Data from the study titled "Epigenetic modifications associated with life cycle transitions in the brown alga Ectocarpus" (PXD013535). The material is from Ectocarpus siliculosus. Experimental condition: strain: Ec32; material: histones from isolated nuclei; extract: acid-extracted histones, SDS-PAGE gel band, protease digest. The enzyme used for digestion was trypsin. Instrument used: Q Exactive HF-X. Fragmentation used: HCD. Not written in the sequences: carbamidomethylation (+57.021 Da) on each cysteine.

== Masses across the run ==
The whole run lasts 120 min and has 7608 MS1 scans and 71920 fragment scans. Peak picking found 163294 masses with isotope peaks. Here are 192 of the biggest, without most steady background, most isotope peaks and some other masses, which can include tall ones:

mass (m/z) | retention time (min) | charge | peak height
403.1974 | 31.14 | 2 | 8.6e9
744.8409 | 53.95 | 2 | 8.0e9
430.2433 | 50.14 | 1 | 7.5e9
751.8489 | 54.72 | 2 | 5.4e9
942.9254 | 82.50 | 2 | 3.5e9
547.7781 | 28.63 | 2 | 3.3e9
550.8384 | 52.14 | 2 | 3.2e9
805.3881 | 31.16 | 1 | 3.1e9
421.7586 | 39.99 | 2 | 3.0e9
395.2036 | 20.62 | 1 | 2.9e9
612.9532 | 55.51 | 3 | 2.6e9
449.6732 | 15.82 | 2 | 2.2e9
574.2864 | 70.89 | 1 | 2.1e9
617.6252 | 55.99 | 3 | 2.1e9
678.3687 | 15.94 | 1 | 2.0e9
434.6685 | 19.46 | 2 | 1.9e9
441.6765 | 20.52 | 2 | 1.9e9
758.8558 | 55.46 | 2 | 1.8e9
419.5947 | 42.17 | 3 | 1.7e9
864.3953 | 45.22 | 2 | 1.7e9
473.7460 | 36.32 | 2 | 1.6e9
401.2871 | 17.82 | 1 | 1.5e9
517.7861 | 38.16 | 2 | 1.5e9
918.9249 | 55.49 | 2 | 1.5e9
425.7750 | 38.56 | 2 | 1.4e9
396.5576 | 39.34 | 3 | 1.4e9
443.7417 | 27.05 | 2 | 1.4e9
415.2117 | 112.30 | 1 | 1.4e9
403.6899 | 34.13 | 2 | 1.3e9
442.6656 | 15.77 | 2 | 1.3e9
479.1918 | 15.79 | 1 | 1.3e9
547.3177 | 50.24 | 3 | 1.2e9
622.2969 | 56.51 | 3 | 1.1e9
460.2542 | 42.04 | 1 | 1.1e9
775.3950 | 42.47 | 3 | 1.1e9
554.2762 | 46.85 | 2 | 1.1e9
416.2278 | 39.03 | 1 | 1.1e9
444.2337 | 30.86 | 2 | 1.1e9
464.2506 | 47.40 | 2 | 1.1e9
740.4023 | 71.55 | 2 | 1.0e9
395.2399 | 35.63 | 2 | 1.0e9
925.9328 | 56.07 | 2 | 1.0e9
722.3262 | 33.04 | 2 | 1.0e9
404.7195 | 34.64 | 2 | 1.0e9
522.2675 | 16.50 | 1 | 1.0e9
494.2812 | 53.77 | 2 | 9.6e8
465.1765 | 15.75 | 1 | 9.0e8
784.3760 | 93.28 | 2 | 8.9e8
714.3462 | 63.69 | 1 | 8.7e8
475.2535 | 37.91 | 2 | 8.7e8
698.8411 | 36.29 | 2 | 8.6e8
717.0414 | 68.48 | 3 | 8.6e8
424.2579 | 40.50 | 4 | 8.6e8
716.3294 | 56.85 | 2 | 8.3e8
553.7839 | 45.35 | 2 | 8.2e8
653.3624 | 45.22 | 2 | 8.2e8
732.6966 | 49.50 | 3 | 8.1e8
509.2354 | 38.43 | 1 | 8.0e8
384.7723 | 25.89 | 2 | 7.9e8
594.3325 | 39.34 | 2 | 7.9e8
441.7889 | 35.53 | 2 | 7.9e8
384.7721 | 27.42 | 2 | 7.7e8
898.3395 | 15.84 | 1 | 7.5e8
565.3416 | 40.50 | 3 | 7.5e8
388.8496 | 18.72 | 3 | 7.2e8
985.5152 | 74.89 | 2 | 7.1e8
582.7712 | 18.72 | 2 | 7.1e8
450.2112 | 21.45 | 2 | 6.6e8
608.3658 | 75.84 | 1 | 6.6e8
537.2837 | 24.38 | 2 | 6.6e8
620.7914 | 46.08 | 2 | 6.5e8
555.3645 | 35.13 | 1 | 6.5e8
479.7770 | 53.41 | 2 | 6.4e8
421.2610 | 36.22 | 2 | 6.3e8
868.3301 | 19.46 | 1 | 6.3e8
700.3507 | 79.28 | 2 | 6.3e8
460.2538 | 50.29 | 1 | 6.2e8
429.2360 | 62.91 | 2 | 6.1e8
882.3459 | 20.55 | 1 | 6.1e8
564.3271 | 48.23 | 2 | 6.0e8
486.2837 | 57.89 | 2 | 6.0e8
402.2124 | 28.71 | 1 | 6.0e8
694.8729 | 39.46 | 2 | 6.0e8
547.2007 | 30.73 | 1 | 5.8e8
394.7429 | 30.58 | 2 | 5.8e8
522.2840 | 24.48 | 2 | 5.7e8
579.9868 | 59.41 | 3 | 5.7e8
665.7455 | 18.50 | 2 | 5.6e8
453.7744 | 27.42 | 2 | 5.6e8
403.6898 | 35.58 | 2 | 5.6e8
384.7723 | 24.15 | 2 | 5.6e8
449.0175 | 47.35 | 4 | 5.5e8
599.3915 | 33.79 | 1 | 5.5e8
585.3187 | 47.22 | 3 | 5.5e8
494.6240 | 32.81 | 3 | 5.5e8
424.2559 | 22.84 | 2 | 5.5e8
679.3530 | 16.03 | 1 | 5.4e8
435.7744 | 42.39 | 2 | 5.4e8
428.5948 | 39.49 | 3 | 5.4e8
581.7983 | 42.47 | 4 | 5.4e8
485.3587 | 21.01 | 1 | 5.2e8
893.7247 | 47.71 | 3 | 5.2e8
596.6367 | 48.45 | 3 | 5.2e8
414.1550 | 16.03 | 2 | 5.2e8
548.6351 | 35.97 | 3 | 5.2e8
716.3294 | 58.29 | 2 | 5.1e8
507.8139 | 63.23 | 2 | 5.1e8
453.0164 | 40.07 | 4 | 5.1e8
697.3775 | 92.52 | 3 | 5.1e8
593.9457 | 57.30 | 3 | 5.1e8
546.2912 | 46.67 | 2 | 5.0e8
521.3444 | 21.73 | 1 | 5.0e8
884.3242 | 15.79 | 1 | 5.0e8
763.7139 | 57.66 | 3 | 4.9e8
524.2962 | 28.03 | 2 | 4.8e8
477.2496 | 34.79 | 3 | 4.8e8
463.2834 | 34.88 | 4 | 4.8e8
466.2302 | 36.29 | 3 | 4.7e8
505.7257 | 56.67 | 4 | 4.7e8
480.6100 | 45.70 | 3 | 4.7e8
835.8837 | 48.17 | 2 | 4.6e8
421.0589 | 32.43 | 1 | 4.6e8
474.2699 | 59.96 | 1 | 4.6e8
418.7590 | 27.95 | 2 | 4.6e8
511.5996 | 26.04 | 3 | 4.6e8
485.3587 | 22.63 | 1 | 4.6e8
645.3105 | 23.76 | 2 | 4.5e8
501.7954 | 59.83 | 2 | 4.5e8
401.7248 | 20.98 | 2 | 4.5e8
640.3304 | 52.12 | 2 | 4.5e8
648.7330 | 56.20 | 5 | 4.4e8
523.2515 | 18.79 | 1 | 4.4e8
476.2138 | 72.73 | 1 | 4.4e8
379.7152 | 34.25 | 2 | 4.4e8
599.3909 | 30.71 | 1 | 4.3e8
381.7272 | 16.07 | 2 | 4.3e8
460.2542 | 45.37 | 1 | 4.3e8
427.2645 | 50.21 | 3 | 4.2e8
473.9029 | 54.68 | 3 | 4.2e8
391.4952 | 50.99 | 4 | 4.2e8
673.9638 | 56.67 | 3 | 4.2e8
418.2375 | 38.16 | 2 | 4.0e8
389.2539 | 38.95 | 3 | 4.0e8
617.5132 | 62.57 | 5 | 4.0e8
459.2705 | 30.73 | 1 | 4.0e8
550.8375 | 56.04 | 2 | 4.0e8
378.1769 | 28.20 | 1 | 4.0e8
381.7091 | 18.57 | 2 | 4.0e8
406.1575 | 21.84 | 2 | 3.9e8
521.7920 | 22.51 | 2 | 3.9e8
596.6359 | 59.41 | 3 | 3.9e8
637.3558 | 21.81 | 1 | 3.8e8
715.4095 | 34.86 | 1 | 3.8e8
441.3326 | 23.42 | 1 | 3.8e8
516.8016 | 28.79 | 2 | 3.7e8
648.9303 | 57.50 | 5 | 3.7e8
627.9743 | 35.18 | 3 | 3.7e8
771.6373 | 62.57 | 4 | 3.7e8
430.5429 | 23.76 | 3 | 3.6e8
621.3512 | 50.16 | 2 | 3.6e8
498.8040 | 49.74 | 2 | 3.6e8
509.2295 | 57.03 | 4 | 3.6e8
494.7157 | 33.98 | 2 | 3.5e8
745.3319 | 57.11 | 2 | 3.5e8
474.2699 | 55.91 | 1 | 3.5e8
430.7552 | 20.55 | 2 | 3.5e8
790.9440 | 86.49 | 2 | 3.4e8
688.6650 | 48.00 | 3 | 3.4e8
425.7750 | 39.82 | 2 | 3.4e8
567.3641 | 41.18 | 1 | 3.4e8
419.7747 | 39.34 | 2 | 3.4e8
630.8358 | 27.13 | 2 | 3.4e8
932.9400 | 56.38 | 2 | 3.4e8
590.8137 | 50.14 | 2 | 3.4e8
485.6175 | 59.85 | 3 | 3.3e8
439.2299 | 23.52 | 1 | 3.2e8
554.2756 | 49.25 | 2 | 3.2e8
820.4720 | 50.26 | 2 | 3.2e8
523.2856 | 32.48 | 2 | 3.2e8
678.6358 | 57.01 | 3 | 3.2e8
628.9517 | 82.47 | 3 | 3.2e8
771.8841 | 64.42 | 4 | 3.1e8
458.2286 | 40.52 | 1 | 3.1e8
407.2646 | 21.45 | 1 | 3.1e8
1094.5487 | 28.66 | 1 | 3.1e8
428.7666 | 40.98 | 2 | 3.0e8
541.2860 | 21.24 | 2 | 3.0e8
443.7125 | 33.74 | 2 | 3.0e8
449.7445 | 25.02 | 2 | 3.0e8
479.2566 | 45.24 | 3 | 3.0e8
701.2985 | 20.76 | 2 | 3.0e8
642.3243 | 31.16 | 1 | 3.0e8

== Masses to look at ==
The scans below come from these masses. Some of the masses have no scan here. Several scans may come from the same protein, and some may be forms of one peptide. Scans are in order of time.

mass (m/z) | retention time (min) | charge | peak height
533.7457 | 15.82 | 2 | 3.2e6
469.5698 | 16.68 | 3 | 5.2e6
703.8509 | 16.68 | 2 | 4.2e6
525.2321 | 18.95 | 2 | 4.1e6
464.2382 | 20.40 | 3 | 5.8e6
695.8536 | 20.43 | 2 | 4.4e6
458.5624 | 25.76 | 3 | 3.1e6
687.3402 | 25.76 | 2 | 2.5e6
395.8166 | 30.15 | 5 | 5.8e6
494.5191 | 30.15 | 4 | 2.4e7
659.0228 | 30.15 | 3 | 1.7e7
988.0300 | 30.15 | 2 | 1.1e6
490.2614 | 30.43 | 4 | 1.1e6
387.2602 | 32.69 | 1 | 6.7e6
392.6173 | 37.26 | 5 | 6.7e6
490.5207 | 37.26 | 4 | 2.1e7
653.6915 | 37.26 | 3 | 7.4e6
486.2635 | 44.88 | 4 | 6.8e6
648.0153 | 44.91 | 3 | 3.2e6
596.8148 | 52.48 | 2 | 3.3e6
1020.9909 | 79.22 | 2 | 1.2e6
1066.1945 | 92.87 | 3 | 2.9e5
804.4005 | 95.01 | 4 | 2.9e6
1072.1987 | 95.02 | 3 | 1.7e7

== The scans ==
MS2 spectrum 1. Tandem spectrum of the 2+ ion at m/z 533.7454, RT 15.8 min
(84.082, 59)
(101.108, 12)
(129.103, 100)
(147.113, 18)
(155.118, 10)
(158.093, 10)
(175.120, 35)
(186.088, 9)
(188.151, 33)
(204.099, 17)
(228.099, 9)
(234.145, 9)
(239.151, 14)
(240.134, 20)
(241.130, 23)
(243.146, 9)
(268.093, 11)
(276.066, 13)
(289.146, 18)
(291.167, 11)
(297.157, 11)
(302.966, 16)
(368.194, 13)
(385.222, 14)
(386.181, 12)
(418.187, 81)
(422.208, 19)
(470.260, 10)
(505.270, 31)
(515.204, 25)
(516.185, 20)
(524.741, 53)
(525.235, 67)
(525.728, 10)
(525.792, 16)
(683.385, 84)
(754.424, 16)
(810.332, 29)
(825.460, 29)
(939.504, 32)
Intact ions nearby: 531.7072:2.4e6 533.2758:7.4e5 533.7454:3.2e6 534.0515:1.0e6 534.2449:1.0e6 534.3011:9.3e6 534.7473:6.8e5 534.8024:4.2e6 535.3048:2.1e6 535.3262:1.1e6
Annotated peaks: 147.113 is y1; 234.145 is y2; 291.167 is y3; 422.208 is y4; 810.332 is y8; 129.103 is y1-H2O; 239.151 is b2-H2O; 240.134 is b2-NH3; 297.157 is b3-NH3; 524.741 is p-H2O²⁺; 525.235 is p-NH3²⁺; 84.082 is immonium K-NH3; 101.108 is immonium K
Proposed sequence: QKGDTDMGSK
Posterior probability: 99%
Source protein: Manganese stabilising protein (PsbO, D8LG03)
Probable second peptide in the scan: KNAAPGEKPR (2+, m/z 534.30): 175.120 is y1; 243.146 is b2; 385.222 is b4; 683.385 is y6; 754.424 is y7; 825.460 is y8; 939.504 is y9

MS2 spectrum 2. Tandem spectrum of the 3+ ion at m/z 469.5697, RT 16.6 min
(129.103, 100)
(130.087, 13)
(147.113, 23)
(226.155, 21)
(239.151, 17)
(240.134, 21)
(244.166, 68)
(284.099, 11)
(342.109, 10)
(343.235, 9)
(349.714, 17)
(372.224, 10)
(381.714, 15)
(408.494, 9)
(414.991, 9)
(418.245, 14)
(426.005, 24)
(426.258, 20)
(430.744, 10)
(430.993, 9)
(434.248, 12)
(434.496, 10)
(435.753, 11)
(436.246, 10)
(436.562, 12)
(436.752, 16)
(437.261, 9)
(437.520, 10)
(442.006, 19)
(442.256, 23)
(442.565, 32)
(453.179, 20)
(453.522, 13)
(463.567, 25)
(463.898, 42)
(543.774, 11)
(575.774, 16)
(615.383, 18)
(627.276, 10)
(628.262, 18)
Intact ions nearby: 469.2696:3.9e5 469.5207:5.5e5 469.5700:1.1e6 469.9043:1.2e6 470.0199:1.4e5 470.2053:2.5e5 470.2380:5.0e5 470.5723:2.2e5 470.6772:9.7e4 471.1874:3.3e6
Annotated peaks: 147.113 is y1; 244.166 is y2; 343.235 is y3; 615.383 is y6; 381.714 is y7²⁺; 575.774 is y11²⁺; 129.103 is y1-H2O; 130.087 is y1-NH3; 226.155 is y2-H2O; 349.714 is y7-CH4SO²⁺; 543.774 is y11-CH4SO²⁺; 239.151 is b2-H2O; 240.134 is b2-NH3; 627.276 is b6-H2O; 628.262 is b6-NH3; 463.567 is p-H2O³⁺; 463.898 is p-NH3³⁺; 372.224 is GSKV internal
Proposed sequence: QKGDTDM[Oxidation]GSKVPK
Posterior probability: 99%
Source protein: Manganese stabilising protein (PsbO, D8LG03)

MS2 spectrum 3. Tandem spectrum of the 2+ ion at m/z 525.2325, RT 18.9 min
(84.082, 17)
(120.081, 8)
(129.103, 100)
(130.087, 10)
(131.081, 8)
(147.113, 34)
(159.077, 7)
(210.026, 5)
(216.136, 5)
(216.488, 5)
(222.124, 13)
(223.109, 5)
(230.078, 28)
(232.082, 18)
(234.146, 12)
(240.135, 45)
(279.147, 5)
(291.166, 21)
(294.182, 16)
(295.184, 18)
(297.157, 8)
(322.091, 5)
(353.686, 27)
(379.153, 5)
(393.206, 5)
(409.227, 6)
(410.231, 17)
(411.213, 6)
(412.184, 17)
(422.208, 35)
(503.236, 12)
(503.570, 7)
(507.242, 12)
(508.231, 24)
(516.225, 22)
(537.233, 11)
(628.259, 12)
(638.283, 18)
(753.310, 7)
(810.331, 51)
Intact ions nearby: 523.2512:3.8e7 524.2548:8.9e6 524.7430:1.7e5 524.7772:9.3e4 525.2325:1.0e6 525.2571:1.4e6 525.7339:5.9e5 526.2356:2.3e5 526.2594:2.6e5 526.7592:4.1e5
Compared with scan 1, this peptide measures about 17.03 Da lighter. The peaks in common include scan 1's y1, y2, y3, y4 and y8.
Annotated peaks: 147.113 is y1; 234.146 is y2; 291.166 is y3; 422.208 is y4; 537.233 is y5; 638.283 is y6; 753.310 is y7; 810.331 is y8; 240.135 is b2; 297.157 is b3; 412.184 is b4; 628.259 is b6; 129.103 is y1-H2O; 130.087 is y1-NH3; 216.136 is y2-H2O; 222.124 is b2-H2O; 223.109 is b2-NH3; 279.147 is b3-H2O; 516.225 is p-H2O²⁺; 84.082 is immonium K-NH3
Proposed sequence: [Gln->pyro-Glu]-QKGDTDMGSK
Posterior probability: 99%
Source protein: Manganese stabilising protein (PsbO, D8LG03)

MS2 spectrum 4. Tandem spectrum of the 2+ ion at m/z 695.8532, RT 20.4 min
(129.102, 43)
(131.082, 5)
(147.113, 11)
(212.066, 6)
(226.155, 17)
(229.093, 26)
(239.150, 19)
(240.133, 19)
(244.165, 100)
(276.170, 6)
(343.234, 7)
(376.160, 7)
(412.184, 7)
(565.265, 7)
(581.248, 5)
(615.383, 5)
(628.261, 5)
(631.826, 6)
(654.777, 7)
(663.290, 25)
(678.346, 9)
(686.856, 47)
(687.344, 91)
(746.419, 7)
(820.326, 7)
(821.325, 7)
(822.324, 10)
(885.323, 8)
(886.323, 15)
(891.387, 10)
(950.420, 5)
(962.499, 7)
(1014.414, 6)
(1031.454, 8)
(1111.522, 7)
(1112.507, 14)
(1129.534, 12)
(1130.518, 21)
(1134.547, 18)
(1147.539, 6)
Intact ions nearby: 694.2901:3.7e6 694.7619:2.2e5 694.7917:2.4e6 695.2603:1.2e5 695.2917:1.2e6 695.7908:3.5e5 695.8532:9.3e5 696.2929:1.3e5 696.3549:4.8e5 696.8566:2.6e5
Relative to scan 2, the neutral mass is about 16.00 Da lighter. Recurring here: that scan's y1, y2, y3 and y6.
Annotated peaks: 147.113 is y1; 244.165 is y2; 343.234 is y3; 615.383 is y6; 746.419 is y7; 962.499 is y9; 1134.547 is y11; 631.826 is y12²⁺; 1147.539 is b11; 129.102 is y1-H2O; 226.155 is y2-H2O; 239.150 is b2-H2O; 240.133 is b2-NH3; 412.184 is b4-NH3; 628.261 is b6-NH3; 1031.454 is b10-NH3; 1129.534 is b11-H2O; 1130.518 is b11-NH3; 565.265 is b11-H2O²⁺; 686.856 is p-H2O²⁺; 687.344 is p-NH3²⁺
Proposed sequence: QKGDTDMGSKVPK
Posterior probability: 99%
Source protein: Manganese stabilising protein (PsbO, D8LG03)

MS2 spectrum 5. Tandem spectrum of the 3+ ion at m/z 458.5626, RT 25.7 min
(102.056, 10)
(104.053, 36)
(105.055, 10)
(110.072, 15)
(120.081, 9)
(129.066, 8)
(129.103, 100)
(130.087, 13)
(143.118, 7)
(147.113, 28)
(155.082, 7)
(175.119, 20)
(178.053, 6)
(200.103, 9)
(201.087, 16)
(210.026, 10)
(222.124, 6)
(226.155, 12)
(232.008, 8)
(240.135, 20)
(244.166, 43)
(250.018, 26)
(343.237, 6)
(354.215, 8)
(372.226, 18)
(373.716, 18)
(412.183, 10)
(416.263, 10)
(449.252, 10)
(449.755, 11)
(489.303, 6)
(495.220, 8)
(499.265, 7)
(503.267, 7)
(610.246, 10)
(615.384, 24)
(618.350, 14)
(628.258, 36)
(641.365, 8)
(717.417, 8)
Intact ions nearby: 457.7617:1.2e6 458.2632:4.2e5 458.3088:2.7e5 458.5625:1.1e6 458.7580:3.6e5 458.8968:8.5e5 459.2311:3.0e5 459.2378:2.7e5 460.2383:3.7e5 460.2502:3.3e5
Compared with scan 4, the neutral mass is about 17.03 Da lighter. The peaks in common include scan 4's y1, y2, y3 and y6.
Annotated peaks: 147.113 is y1; 244.166 is y2; 343.237 is y3; 615.384 is y6; 373.716 is y7²⁺; 240.135 is b2; 412.183 is b4; 628.258 is b6; 129.103 is y1-H2O; 130.087 is y1-NH3; 226.155 is y2-H2O; 222.124 is b2-H2O; 495.220 is b5-H2O; 610.246 is b6-H2O; 372.226 is GSKV internal; 104.053 is immonium M
Proposed sequence: [Gln->pyro-Glu]-QKGDTDMGSKVPK
Posterior probability: 99%
Source protein: Manganese stabilising protein (PsbO, D8LG03)

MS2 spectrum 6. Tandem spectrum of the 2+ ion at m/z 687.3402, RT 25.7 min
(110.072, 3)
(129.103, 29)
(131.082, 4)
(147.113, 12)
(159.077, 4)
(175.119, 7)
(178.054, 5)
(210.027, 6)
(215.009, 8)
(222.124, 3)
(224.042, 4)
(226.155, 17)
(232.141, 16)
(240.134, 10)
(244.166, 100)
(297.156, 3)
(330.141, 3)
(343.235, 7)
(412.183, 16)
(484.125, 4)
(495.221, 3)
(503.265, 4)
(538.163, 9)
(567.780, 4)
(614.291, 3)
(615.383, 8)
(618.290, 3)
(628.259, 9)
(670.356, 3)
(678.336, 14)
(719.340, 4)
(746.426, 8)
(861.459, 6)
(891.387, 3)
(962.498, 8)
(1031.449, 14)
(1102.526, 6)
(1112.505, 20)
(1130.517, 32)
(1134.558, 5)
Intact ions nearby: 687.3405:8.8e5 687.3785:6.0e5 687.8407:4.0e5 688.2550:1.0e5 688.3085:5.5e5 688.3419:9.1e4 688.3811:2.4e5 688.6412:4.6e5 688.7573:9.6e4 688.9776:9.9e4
The same neutral mass as scan 5, at another charge and at about the same time. Shared peaks include scan 5's b2, b4, b6, y1, y2, y3 and y6.
Annotated peaks: 147.113 is y1; 244.166 is y2; 343.235 is y3; 615.383 is y6; 746.426 is y7; 861.459 is y8; 962.498 is y9; 1134.558 is y11; 567.780 is y11²⁺; 240.134 is b2; 297.156 is b3; 412.183 is b4; 628.259 is b6; 1031.449 is b10; 1130.517 is b11; 614.291 is b12²⁺; 129.103 is y1-H2O; 226.155 is y2-H2O; 222.124 is b2-H2O; 495.221 is b5-H2O; 1112.505 is b11-H2O; 1102.526 is a11; 678.336 is p-H2O²⁺
Proposed sequence: [Gln->pyro-Glu]-QKGDTDMGSKVPK
Posterior probability: 99%
Source protein: Manganese stabilising protein (PsbO, D8LG03)

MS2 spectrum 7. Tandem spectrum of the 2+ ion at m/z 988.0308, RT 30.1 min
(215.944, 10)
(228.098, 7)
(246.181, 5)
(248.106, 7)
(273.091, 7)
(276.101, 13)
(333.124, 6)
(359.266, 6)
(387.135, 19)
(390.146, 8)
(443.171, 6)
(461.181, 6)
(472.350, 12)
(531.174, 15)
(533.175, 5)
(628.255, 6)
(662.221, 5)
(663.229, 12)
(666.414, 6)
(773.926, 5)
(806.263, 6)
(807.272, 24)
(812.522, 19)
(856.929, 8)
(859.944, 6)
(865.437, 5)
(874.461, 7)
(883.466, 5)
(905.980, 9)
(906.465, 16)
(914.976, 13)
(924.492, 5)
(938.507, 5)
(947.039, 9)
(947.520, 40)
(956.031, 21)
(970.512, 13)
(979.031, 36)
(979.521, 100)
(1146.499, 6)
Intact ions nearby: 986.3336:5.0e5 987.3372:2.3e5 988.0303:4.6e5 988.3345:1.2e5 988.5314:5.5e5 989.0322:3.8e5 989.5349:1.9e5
Annotated peaks: 246.181 is y2; 359.266 is y3; 472.350 is y4; 812.522 is y7; 773.926 is y14²⁺; 859.944 is y16²⁺; 865.437 is b16²⁺; 914.976 is b17²⁺; 628.255 is b6-NH3; 1146.499 is b11-NH3; 856.929 is b16-NH3²⁺; 905.980 is b17-H2O²⁺; 906.465 is b17-NH3²⁺; 956.031 is p-CH4SO²⁺; 979.031 is p-H2O²⁺; 979.521 is p-NH3²⁺; 666.414 is PKDILV internal
Proposed sequence: QKGDTDM[Oxidation]GSKVPKDILVK
Posterior probability: 90%
Source protein: Manganese stabilising protein (PsbO, D8LG03)

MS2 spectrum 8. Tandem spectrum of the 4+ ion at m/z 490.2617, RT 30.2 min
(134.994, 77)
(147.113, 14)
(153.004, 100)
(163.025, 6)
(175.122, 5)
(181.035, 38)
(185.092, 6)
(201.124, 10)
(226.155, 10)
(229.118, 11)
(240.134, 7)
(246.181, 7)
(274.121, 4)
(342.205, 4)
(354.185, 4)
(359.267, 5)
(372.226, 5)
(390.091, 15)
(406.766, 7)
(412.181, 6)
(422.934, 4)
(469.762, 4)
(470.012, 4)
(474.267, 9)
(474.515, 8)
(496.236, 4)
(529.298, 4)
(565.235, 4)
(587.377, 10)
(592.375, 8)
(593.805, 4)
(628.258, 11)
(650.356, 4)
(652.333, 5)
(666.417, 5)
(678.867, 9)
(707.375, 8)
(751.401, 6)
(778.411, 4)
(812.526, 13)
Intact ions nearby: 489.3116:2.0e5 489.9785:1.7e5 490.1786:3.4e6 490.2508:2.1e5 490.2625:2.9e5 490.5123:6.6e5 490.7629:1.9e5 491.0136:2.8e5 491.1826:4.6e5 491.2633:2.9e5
Compared with scan 7, this peptide measures about 17.03 Da lighter. The peaks in common include scan 7's y2, y3 and y7.
Annotated peaks: 147.113 is y1; 246.181 is y2; 359.267 is y3; 587.377 is y5; 812.526 is y7; 406.766 is y7²⁺; 592.375 is y11²⁺; 240.134 is b2; 412.181 is b4; 628.258 is b6; 496.236 is b14³⁺; 342.205 is DIL internal; 372.226 is GSKV internal; 666.417 is PKDILV internal
Proposed sequence: [Gln->pyro-Glu]-QKGDTDM[Oxidation]GSKVPKDILVK
Posterior probability: 99%
Source protein: Manganese stabilising protein (PsbO, D8LG03)

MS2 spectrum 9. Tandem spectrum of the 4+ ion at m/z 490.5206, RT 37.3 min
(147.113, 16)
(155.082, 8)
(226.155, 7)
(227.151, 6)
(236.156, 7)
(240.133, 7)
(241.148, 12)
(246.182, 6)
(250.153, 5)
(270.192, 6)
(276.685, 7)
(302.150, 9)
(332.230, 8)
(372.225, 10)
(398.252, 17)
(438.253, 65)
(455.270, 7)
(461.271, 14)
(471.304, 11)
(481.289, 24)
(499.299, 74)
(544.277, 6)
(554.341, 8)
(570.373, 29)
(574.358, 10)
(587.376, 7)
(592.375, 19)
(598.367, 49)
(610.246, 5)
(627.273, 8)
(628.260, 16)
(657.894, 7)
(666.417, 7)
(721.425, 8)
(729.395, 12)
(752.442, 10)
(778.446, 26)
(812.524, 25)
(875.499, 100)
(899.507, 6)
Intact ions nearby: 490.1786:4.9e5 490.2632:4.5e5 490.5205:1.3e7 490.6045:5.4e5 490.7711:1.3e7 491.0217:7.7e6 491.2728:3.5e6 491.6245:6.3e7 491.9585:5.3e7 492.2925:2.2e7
Relative to scan 8, the neutral mass is about 1.04 Da heavier. Recurring here: scan 8's y1, y2, y5, y7 and y11²⁺.
Annotated peaks: 147.113 is y1; 246.182 is y2; 587.376 is y5; 812.524 is y7; 592.375 is y11²⁺; 657.894 is y12²⁺; 398.252 is y7-NH3²⁺; 240.133 is b2-NH3; 627.273 is b6-H2O; 628.260 is b6-NH3
Proposed sequence: QKGDTDMGSKVPKDILVK
Posterior probability: 90%
Source protein: Manganese stabilising protein (PsbO, D8LG03)

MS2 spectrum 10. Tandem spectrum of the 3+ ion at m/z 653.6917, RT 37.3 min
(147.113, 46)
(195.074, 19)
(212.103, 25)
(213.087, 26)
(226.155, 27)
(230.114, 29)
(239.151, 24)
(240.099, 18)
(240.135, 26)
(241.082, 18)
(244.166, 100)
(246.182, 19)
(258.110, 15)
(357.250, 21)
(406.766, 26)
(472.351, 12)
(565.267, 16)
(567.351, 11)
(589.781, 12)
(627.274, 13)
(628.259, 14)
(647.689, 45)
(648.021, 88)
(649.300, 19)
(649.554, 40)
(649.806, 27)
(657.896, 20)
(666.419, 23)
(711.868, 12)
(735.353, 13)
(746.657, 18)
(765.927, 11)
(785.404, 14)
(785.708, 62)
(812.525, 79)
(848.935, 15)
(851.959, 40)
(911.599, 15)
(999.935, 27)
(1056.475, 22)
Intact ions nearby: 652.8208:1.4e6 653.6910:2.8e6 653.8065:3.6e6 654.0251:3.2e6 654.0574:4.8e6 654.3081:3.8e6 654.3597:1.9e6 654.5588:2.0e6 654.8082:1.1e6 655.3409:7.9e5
Same neutral mass as scan 9, at another charge and at about the same time. Shared peaks include that scan's y1, y2, y7 and y12²⁺.
Annotated peaks: 147.113 is y1; 246.182 is y2; 472.351 is y4; 812.525 is y7; 406.766 is y7²⁺; 911.599 is y8; 657.896 is y12²⁺; 765.927 is y14²⁺; 851.959 is y16²⁺; 239.151 is b2-H2O; 240.135 is b2-NH3; 627.274 is b6-H2O; 628.259 is b6-NH3; 565.267 is b11-H2O²⁺; 735.353 is b14-H2O²⁺; 848.935 is b16-NH3²⁺; 647.689 is p-H2O³⁺; 648.021 is p-NH3³⁺; 226.155 is PK internal; 567.351 is PKDIL internal; 666.419 is PKDILV internal
Proposed sequence: QKGDTDMGSKVPKDILVK
Posterior probability: 90%
Source protein: Manganese stabilising protein (PsbO, D8LG03)

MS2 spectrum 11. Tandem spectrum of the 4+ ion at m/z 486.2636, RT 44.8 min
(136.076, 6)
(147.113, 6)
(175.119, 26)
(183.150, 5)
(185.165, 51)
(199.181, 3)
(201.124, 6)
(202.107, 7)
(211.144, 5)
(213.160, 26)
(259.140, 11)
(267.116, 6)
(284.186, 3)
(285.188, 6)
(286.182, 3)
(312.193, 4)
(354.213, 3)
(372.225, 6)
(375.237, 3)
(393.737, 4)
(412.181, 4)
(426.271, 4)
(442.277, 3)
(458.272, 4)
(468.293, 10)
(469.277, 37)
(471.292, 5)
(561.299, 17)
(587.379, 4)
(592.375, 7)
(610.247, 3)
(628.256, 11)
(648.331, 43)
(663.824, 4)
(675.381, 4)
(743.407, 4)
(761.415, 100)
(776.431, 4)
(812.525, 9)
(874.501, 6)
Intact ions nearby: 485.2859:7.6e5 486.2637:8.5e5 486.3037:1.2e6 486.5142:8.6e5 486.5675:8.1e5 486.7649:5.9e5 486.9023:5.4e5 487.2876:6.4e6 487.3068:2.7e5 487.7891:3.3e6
Against scan 8, this peptide measures about 15.99 Da lighter. Recurring here: that scan's b4, b6, y1, y5, y7 and y11²⁺.
Annotated peaks: 147.113 is y1; 587.379 is y5; 812.525 is y7; 592.375 is y11²⁺; 412.181 is b4; 628.256 is b6; 285.188 is y5-H2O²⁺; 610.247 is b6-H2O
Proposed sequence: [Gln->pyro-Glu]-QKGDTDMGSKVPKDILVK
Posterior probability: 90%
Source protein: Manganese stabilising protein (PsbO, D8LG03)

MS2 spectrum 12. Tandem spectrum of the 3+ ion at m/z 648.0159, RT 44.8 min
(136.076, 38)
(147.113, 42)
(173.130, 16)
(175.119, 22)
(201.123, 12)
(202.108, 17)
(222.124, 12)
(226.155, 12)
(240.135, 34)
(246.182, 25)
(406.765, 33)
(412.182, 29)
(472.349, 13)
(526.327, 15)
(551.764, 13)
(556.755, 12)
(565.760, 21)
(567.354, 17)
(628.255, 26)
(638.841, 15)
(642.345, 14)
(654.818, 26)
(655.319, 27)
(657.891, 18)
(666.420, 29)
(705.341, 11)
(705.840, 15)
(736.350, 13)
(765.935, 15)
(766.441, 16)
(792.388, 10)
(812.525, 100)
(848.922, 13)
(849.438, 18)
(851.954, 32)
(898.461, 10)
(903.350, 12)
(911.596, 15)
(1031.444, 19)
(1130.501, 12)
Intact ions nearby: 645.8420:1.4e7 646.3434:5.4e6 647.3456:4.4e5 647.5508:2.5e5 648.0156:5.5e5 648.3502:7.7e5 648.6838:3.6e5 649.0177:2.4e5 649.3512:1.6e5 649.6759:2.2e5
Same neutral mass as scan 11, at another charge and at about the same time. Recurring here: scan 11's b4, b6, y1 and y7.
Annotated peaks: 147.113 is y1; 246.182 is y2; 472.349 is y4; 812.525 is y7; 406.765 is y7²⁺; 911.596 is y8; 657.891 is y12²⁺; 765.935 is y14²⁺; 851.954 is y16²⁺; 240.135 is b2; 412.182 is b4; 628.255 is b6; 903.350 is b9; 1031.444 is b10; 1130.501 is b11; 565.760 is b11²⁺; 792.388 is b15²⁺; 848.922 is b16²⁺; 898.461 is b17²⁺; 222.124 is b2-H2O; 556.755 is b11-H2O²⁺; 642.345 is p-NH3³⁺; 226.155 is PK internal; 666.420 is PKDILV internal; 766.441 is y14²⁺ M+1
Proposed sequence: [Gln->pyro-Glu]-QKGDTDMGSKVPKDILVK
Posterior probability: 99%
Source protein: Manganese stabilising protein (PsbO, D8LG03)

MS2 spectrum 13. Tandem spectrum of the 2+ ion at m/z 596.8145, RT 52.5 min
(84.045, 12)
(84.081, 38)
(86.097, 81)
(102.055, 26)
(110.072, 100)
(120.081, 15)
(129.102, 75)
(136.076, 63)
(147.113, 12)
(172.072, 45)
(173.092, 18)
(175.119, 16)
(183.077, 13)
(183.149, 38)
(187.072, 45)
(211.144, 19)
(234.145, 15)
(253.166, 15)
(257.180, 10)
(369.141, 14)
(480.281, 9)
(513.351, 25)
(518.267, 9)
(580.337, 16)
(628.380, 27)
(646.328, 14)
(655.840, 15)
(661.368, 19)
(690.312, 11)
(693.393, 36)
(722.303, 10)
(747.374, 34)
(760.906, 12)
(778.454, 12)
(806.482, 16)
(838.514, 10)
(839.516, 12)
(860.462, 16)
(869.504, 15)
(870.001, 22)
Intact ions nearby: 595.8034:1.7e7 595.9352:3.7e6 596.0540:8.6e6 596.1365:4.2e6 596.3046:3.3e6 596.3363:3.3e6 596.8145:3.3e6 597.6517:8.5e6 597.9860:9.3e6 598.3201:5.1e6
Annotated peaks: 147.113 is y1; 234.145 is y2; 480.281 is y4; 693.393 is y7; 806.482 is y8; 129.102 is y1-H2O; 183.077 is b2-H2O; 369.141 is b4-H2O; 102.055 is a1; 173.092 is a2; 84.045 is immonium E-H2O; 84.081 is immonium K-NH3; 86.097 is immonium L/I; 120.081 is immonium F
Proposed sequence: EAGEIGGVFVSK
Posterior probability: 90%
Source protein: Manganese stabilising protein (PsbO, D8LG03)
Probable second peptide in the scan: LRYVEVKHGRIAMLAIAGHLTQQNTR (5+, m/z 595.94): 175.119 is y1; 518.267 is y4; 646.328 is y5; 661.368 is b5; 747.374 is y6; 860.462 is y7

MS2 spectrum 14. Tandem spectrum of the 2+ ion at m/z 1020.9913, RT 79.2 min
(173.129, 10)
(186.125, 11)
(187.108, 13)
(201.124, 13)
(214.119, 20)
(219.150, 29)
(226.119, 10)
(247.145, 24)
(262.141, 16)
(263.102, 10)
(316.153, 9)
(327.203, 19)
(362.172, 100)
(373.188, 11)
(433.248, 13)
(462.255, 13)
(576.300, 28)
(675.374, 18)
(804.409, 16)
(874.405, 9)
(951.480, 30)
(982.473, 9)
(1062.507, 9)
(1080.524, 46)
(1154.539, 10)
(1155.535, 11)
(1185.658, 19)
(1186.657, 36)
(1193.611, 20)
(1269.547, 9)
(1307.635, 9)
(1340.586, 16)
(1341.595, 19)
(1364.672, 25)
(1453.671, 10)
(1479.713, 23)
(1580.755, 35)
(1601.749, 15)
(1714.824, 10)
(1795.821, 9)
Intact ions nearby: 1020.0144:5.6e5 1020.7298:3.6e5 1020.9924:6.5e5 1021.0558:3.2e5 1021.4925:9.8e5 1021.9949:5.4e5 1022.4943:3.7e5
Annotated peaks: 262.141 is y2; 462.255 is y4; 576.300 is y5; 675.374 is y6; 804.409 is y7; 951.480 is y8; 1080.524 is y9; 1193.611 is y10; 1307.635 is y11; 1364.672 is y12; 1479.713 is y13; 1580.755 is y14; 247.145 is b2; 362.172 is b3; 1062.507 is y9-H2O; 219.150 is a2; 173.129 is VT-CO internal; 186.125 is VN-CO internal; 201.124 is VT internal; 214.119 is VN internal; 263.102 is FD internal; 316.153 is DVT internal
Proposed sequence: VFDVTDGNIEFEVNTVDK
Posterior probability: 99%
Source protein: Manganese stabilising protein (PsbO, D8LG03)

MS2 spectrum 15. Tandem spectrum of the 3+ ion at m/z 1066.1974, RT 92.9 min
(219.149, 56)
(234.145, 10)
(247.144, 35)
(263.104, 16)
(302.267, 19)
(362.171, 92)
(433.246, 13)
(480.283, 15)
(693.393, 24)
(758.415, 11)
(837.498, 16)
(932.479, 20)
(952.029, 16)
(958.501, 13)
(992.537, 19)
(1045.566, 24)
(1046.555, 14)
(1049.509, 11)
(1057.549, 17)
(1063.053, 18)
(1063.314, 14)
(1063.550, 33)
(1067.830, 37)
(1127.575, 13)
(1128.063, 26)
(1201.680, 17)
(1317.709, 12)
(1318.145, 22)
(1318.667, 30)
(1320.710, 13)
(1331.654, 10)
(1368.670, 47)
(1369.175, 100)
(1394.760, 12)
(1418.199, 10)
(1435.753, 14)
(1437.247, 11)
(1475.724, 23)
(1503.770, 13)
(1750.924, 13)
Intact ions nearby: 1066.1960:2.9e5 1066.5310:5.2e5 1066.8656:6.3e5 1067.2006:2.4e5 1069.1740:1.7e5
Annotated peaks: 234.145 is y2; 480.283 is y4; 693.393 is y7; 992.537 is y10; 1320.710 is y13; 1435.753 is y14; 1063.053 is y20²⁺; 1127.575 is y21²⁺; 1318.145 is y25²⁺; 1368.670 is y26²⁺; 1418.199 is y27²⁺; 1475.724 is y28²⁺; 247.144 is b2; 362.171 is b3; 1045.566 is y11-H2O; 1046.555 is y11-NH3; 219.149 is a2; 263.104 is FD internal; 433.246 is VFVS internal; 1063.550 is y20²⁺ M+1; 1369.175 is y26²⁺ M+1
Proposed sequence: VFDVTD[Dehydrated]GNIEFEVNTVDKEAGEIGGVFVSK
Posterior probability: 35%
Other candidates: another sequence or form (65%)
Source protein: Manganese stabilising protein (PsbO, D8LG03), if the peptide is right

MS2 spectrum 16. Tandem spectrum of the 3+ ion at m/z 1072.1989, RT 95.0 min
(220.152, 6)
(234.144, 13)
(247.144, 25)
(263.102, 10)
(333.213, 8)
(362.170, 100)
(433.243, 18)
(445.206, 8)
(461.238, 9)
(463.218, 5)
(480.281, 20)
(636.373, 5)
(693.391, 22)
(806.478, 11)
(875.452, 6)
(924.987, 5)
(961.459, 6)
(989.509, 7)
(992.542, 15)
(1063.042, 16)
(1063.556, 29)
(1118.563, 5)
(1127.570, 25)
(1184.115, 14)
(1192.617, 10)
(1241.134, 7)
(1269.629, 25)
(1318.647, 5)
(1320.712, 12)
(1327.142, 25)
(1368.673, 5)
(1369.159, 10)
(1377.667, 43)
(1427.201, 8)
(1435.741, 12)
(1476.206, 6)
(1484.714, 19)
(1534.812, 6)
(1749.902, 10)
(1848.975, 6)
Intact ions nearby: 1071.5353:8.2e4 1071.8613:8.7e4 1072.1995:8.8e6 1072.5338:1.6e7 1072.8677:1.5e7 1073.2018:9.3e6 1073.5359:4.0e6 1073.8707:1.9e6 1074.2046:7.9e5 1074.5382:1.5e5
Compared with scan 14, the neutral mass is about 1173.61 Da heavier. Shared peaks include that scan's b2 and b3. Moved by the same mass: scan 14's y2 to 1435.741 (y14 here), y5 to 1749.902 (y17 here), y6 to 1848.975 (y18 here).
Annotated peaks: 234.144 is y2; 333.213 is y3; 480.281 is y4; 636.373 is y6; 693.391 is y7; 806.478 is y8; 992.542 is y10; 1192.617 is y12; 1320.712 is y13; 1435.741 is y14; 1534.812 is y15; 1749.902 is y17; 875.452 is y17²⁺; 1848.975 is y18; 924.987 is y18²⁺; 989.509 is y19²⁺; 1063.042 is y20²⁺; 1127.570 is y21²⁺; 1184.115 is y22²⁺; 1241.134 is y23²⁺; 1269.629 is y24²⁺; 1327.142 is y25²⁺; 1377.667 is y26²⁺; 1427.201 is y27²⁺; 1484.714 is y28²⁺; 247.144 is b2; 362.170 is b3; 461.238 is b4; 961.459 is b9; 1118.563 is y21-H2O²⁺; 1368.673 is y26-H2O²⁺; 1369.159 is y26-NH3²⁺; 1476.206 is y28-NH3²⁺; 433.243 is a4; 263.102 is FD internal; 463.218 is FDVT internal
Proposed sequence: VFDVTDGNIEFEVNTVDKEAGEIGGVFVSK
Posterior probability: 99%
Source protein: Manganese stabilising protein (PsbO, D8LG03)

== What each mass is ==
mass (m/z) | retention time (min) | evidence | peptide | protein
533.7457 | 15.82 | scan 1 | QKGDTDMGSK | PsbO
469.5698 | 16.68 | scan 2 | QKGDTDM[Oxidation]GSKVPK | PsbO
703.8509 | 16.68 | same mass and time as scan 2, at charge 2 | QKGDTDM[Oxidation]GSKVPK | PsbO
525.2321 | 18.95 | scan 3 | [Gln->pyro-Glu]-QKGDTDMGSK | PsbO
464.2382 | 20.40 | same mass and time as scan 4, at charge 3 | QKGDTDMGSKVPK | PsbO
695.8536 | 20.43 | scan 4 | QKGDTDMGSKVPK | PsbO
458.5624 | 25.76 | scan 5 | [Gln->pyro-Glu]-QKGDTDMGSKVPK | PsbO
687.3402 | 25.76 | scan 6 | [Gln->pyro-Glu]-QKGDTDMGSKVPK | PsbO
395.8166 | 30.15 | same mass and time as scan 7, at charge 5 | QKGDTDM[Oxidation]GSKVPKDILVK | PsbO
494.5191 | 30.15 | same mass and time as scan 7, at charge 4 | QKGDTDM[Oxidation]GSKVPKDILVK | PsbO
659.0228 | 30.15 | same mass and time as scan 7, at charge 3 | QKGDTDM[Oxidation]GSKVPKDILVK | PsbO
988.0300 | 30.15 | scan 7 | QKGDTDM[Oxidation]GSKVPKDILVK | PsbO
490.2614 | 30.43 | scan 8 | [Gln->pyro-Glu]-QKGDTDM[Oxidation]GSKVPKDILVK | PsbO
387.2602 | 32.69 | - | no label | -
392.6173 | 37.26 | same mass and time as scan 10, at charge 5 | QKGDTDMGSKVPKDILVK | PsbO
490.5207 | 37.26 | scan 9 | QKGDTDMGSKVPKDILVK | PsbO
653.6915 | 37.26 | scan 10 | QKGDTDMGSKVPKDILVK | PsbO
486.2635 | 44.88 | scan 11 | [Gln->pyro-Glu]-QKGDTDMGSKVPKDILVK | PsbO
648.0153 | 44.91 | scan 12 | [Gln->pyro-Glu]-QKGDTDMGSKVPKDILVK | PsbO
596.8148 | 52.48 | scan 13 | EAGEIGGVFVSK | PsbO
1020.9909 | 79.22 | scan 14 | VFDVTDGNIEFEVNTVDK | PsbO
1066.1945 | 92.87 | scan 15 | VFDVTD[Dehydrated]GNIEFEVNTVDKEAGEIGGVFVSK (only a guess) | PsbO, if the peptide is right
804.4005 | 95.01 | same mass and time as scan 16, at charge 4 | VFDVTDGNIEFEVNTVDKEAGEIGGVFVSK | PsbO
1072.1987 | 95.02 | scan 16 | VFDVTDGNIEFEVNTVDKEAGEIGGVFVSK | PsbO

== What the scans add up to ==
- Scans 1, 2, 3, 4, 5, 6, 7, 8, 9, 10, 11, 12, 13, 14 and 16: 6 peptides of Manganese stabilising protein (PsbO, D8LG03). These scans cover residues 270-317 of its 325 residues. Scan 15 may belong here too.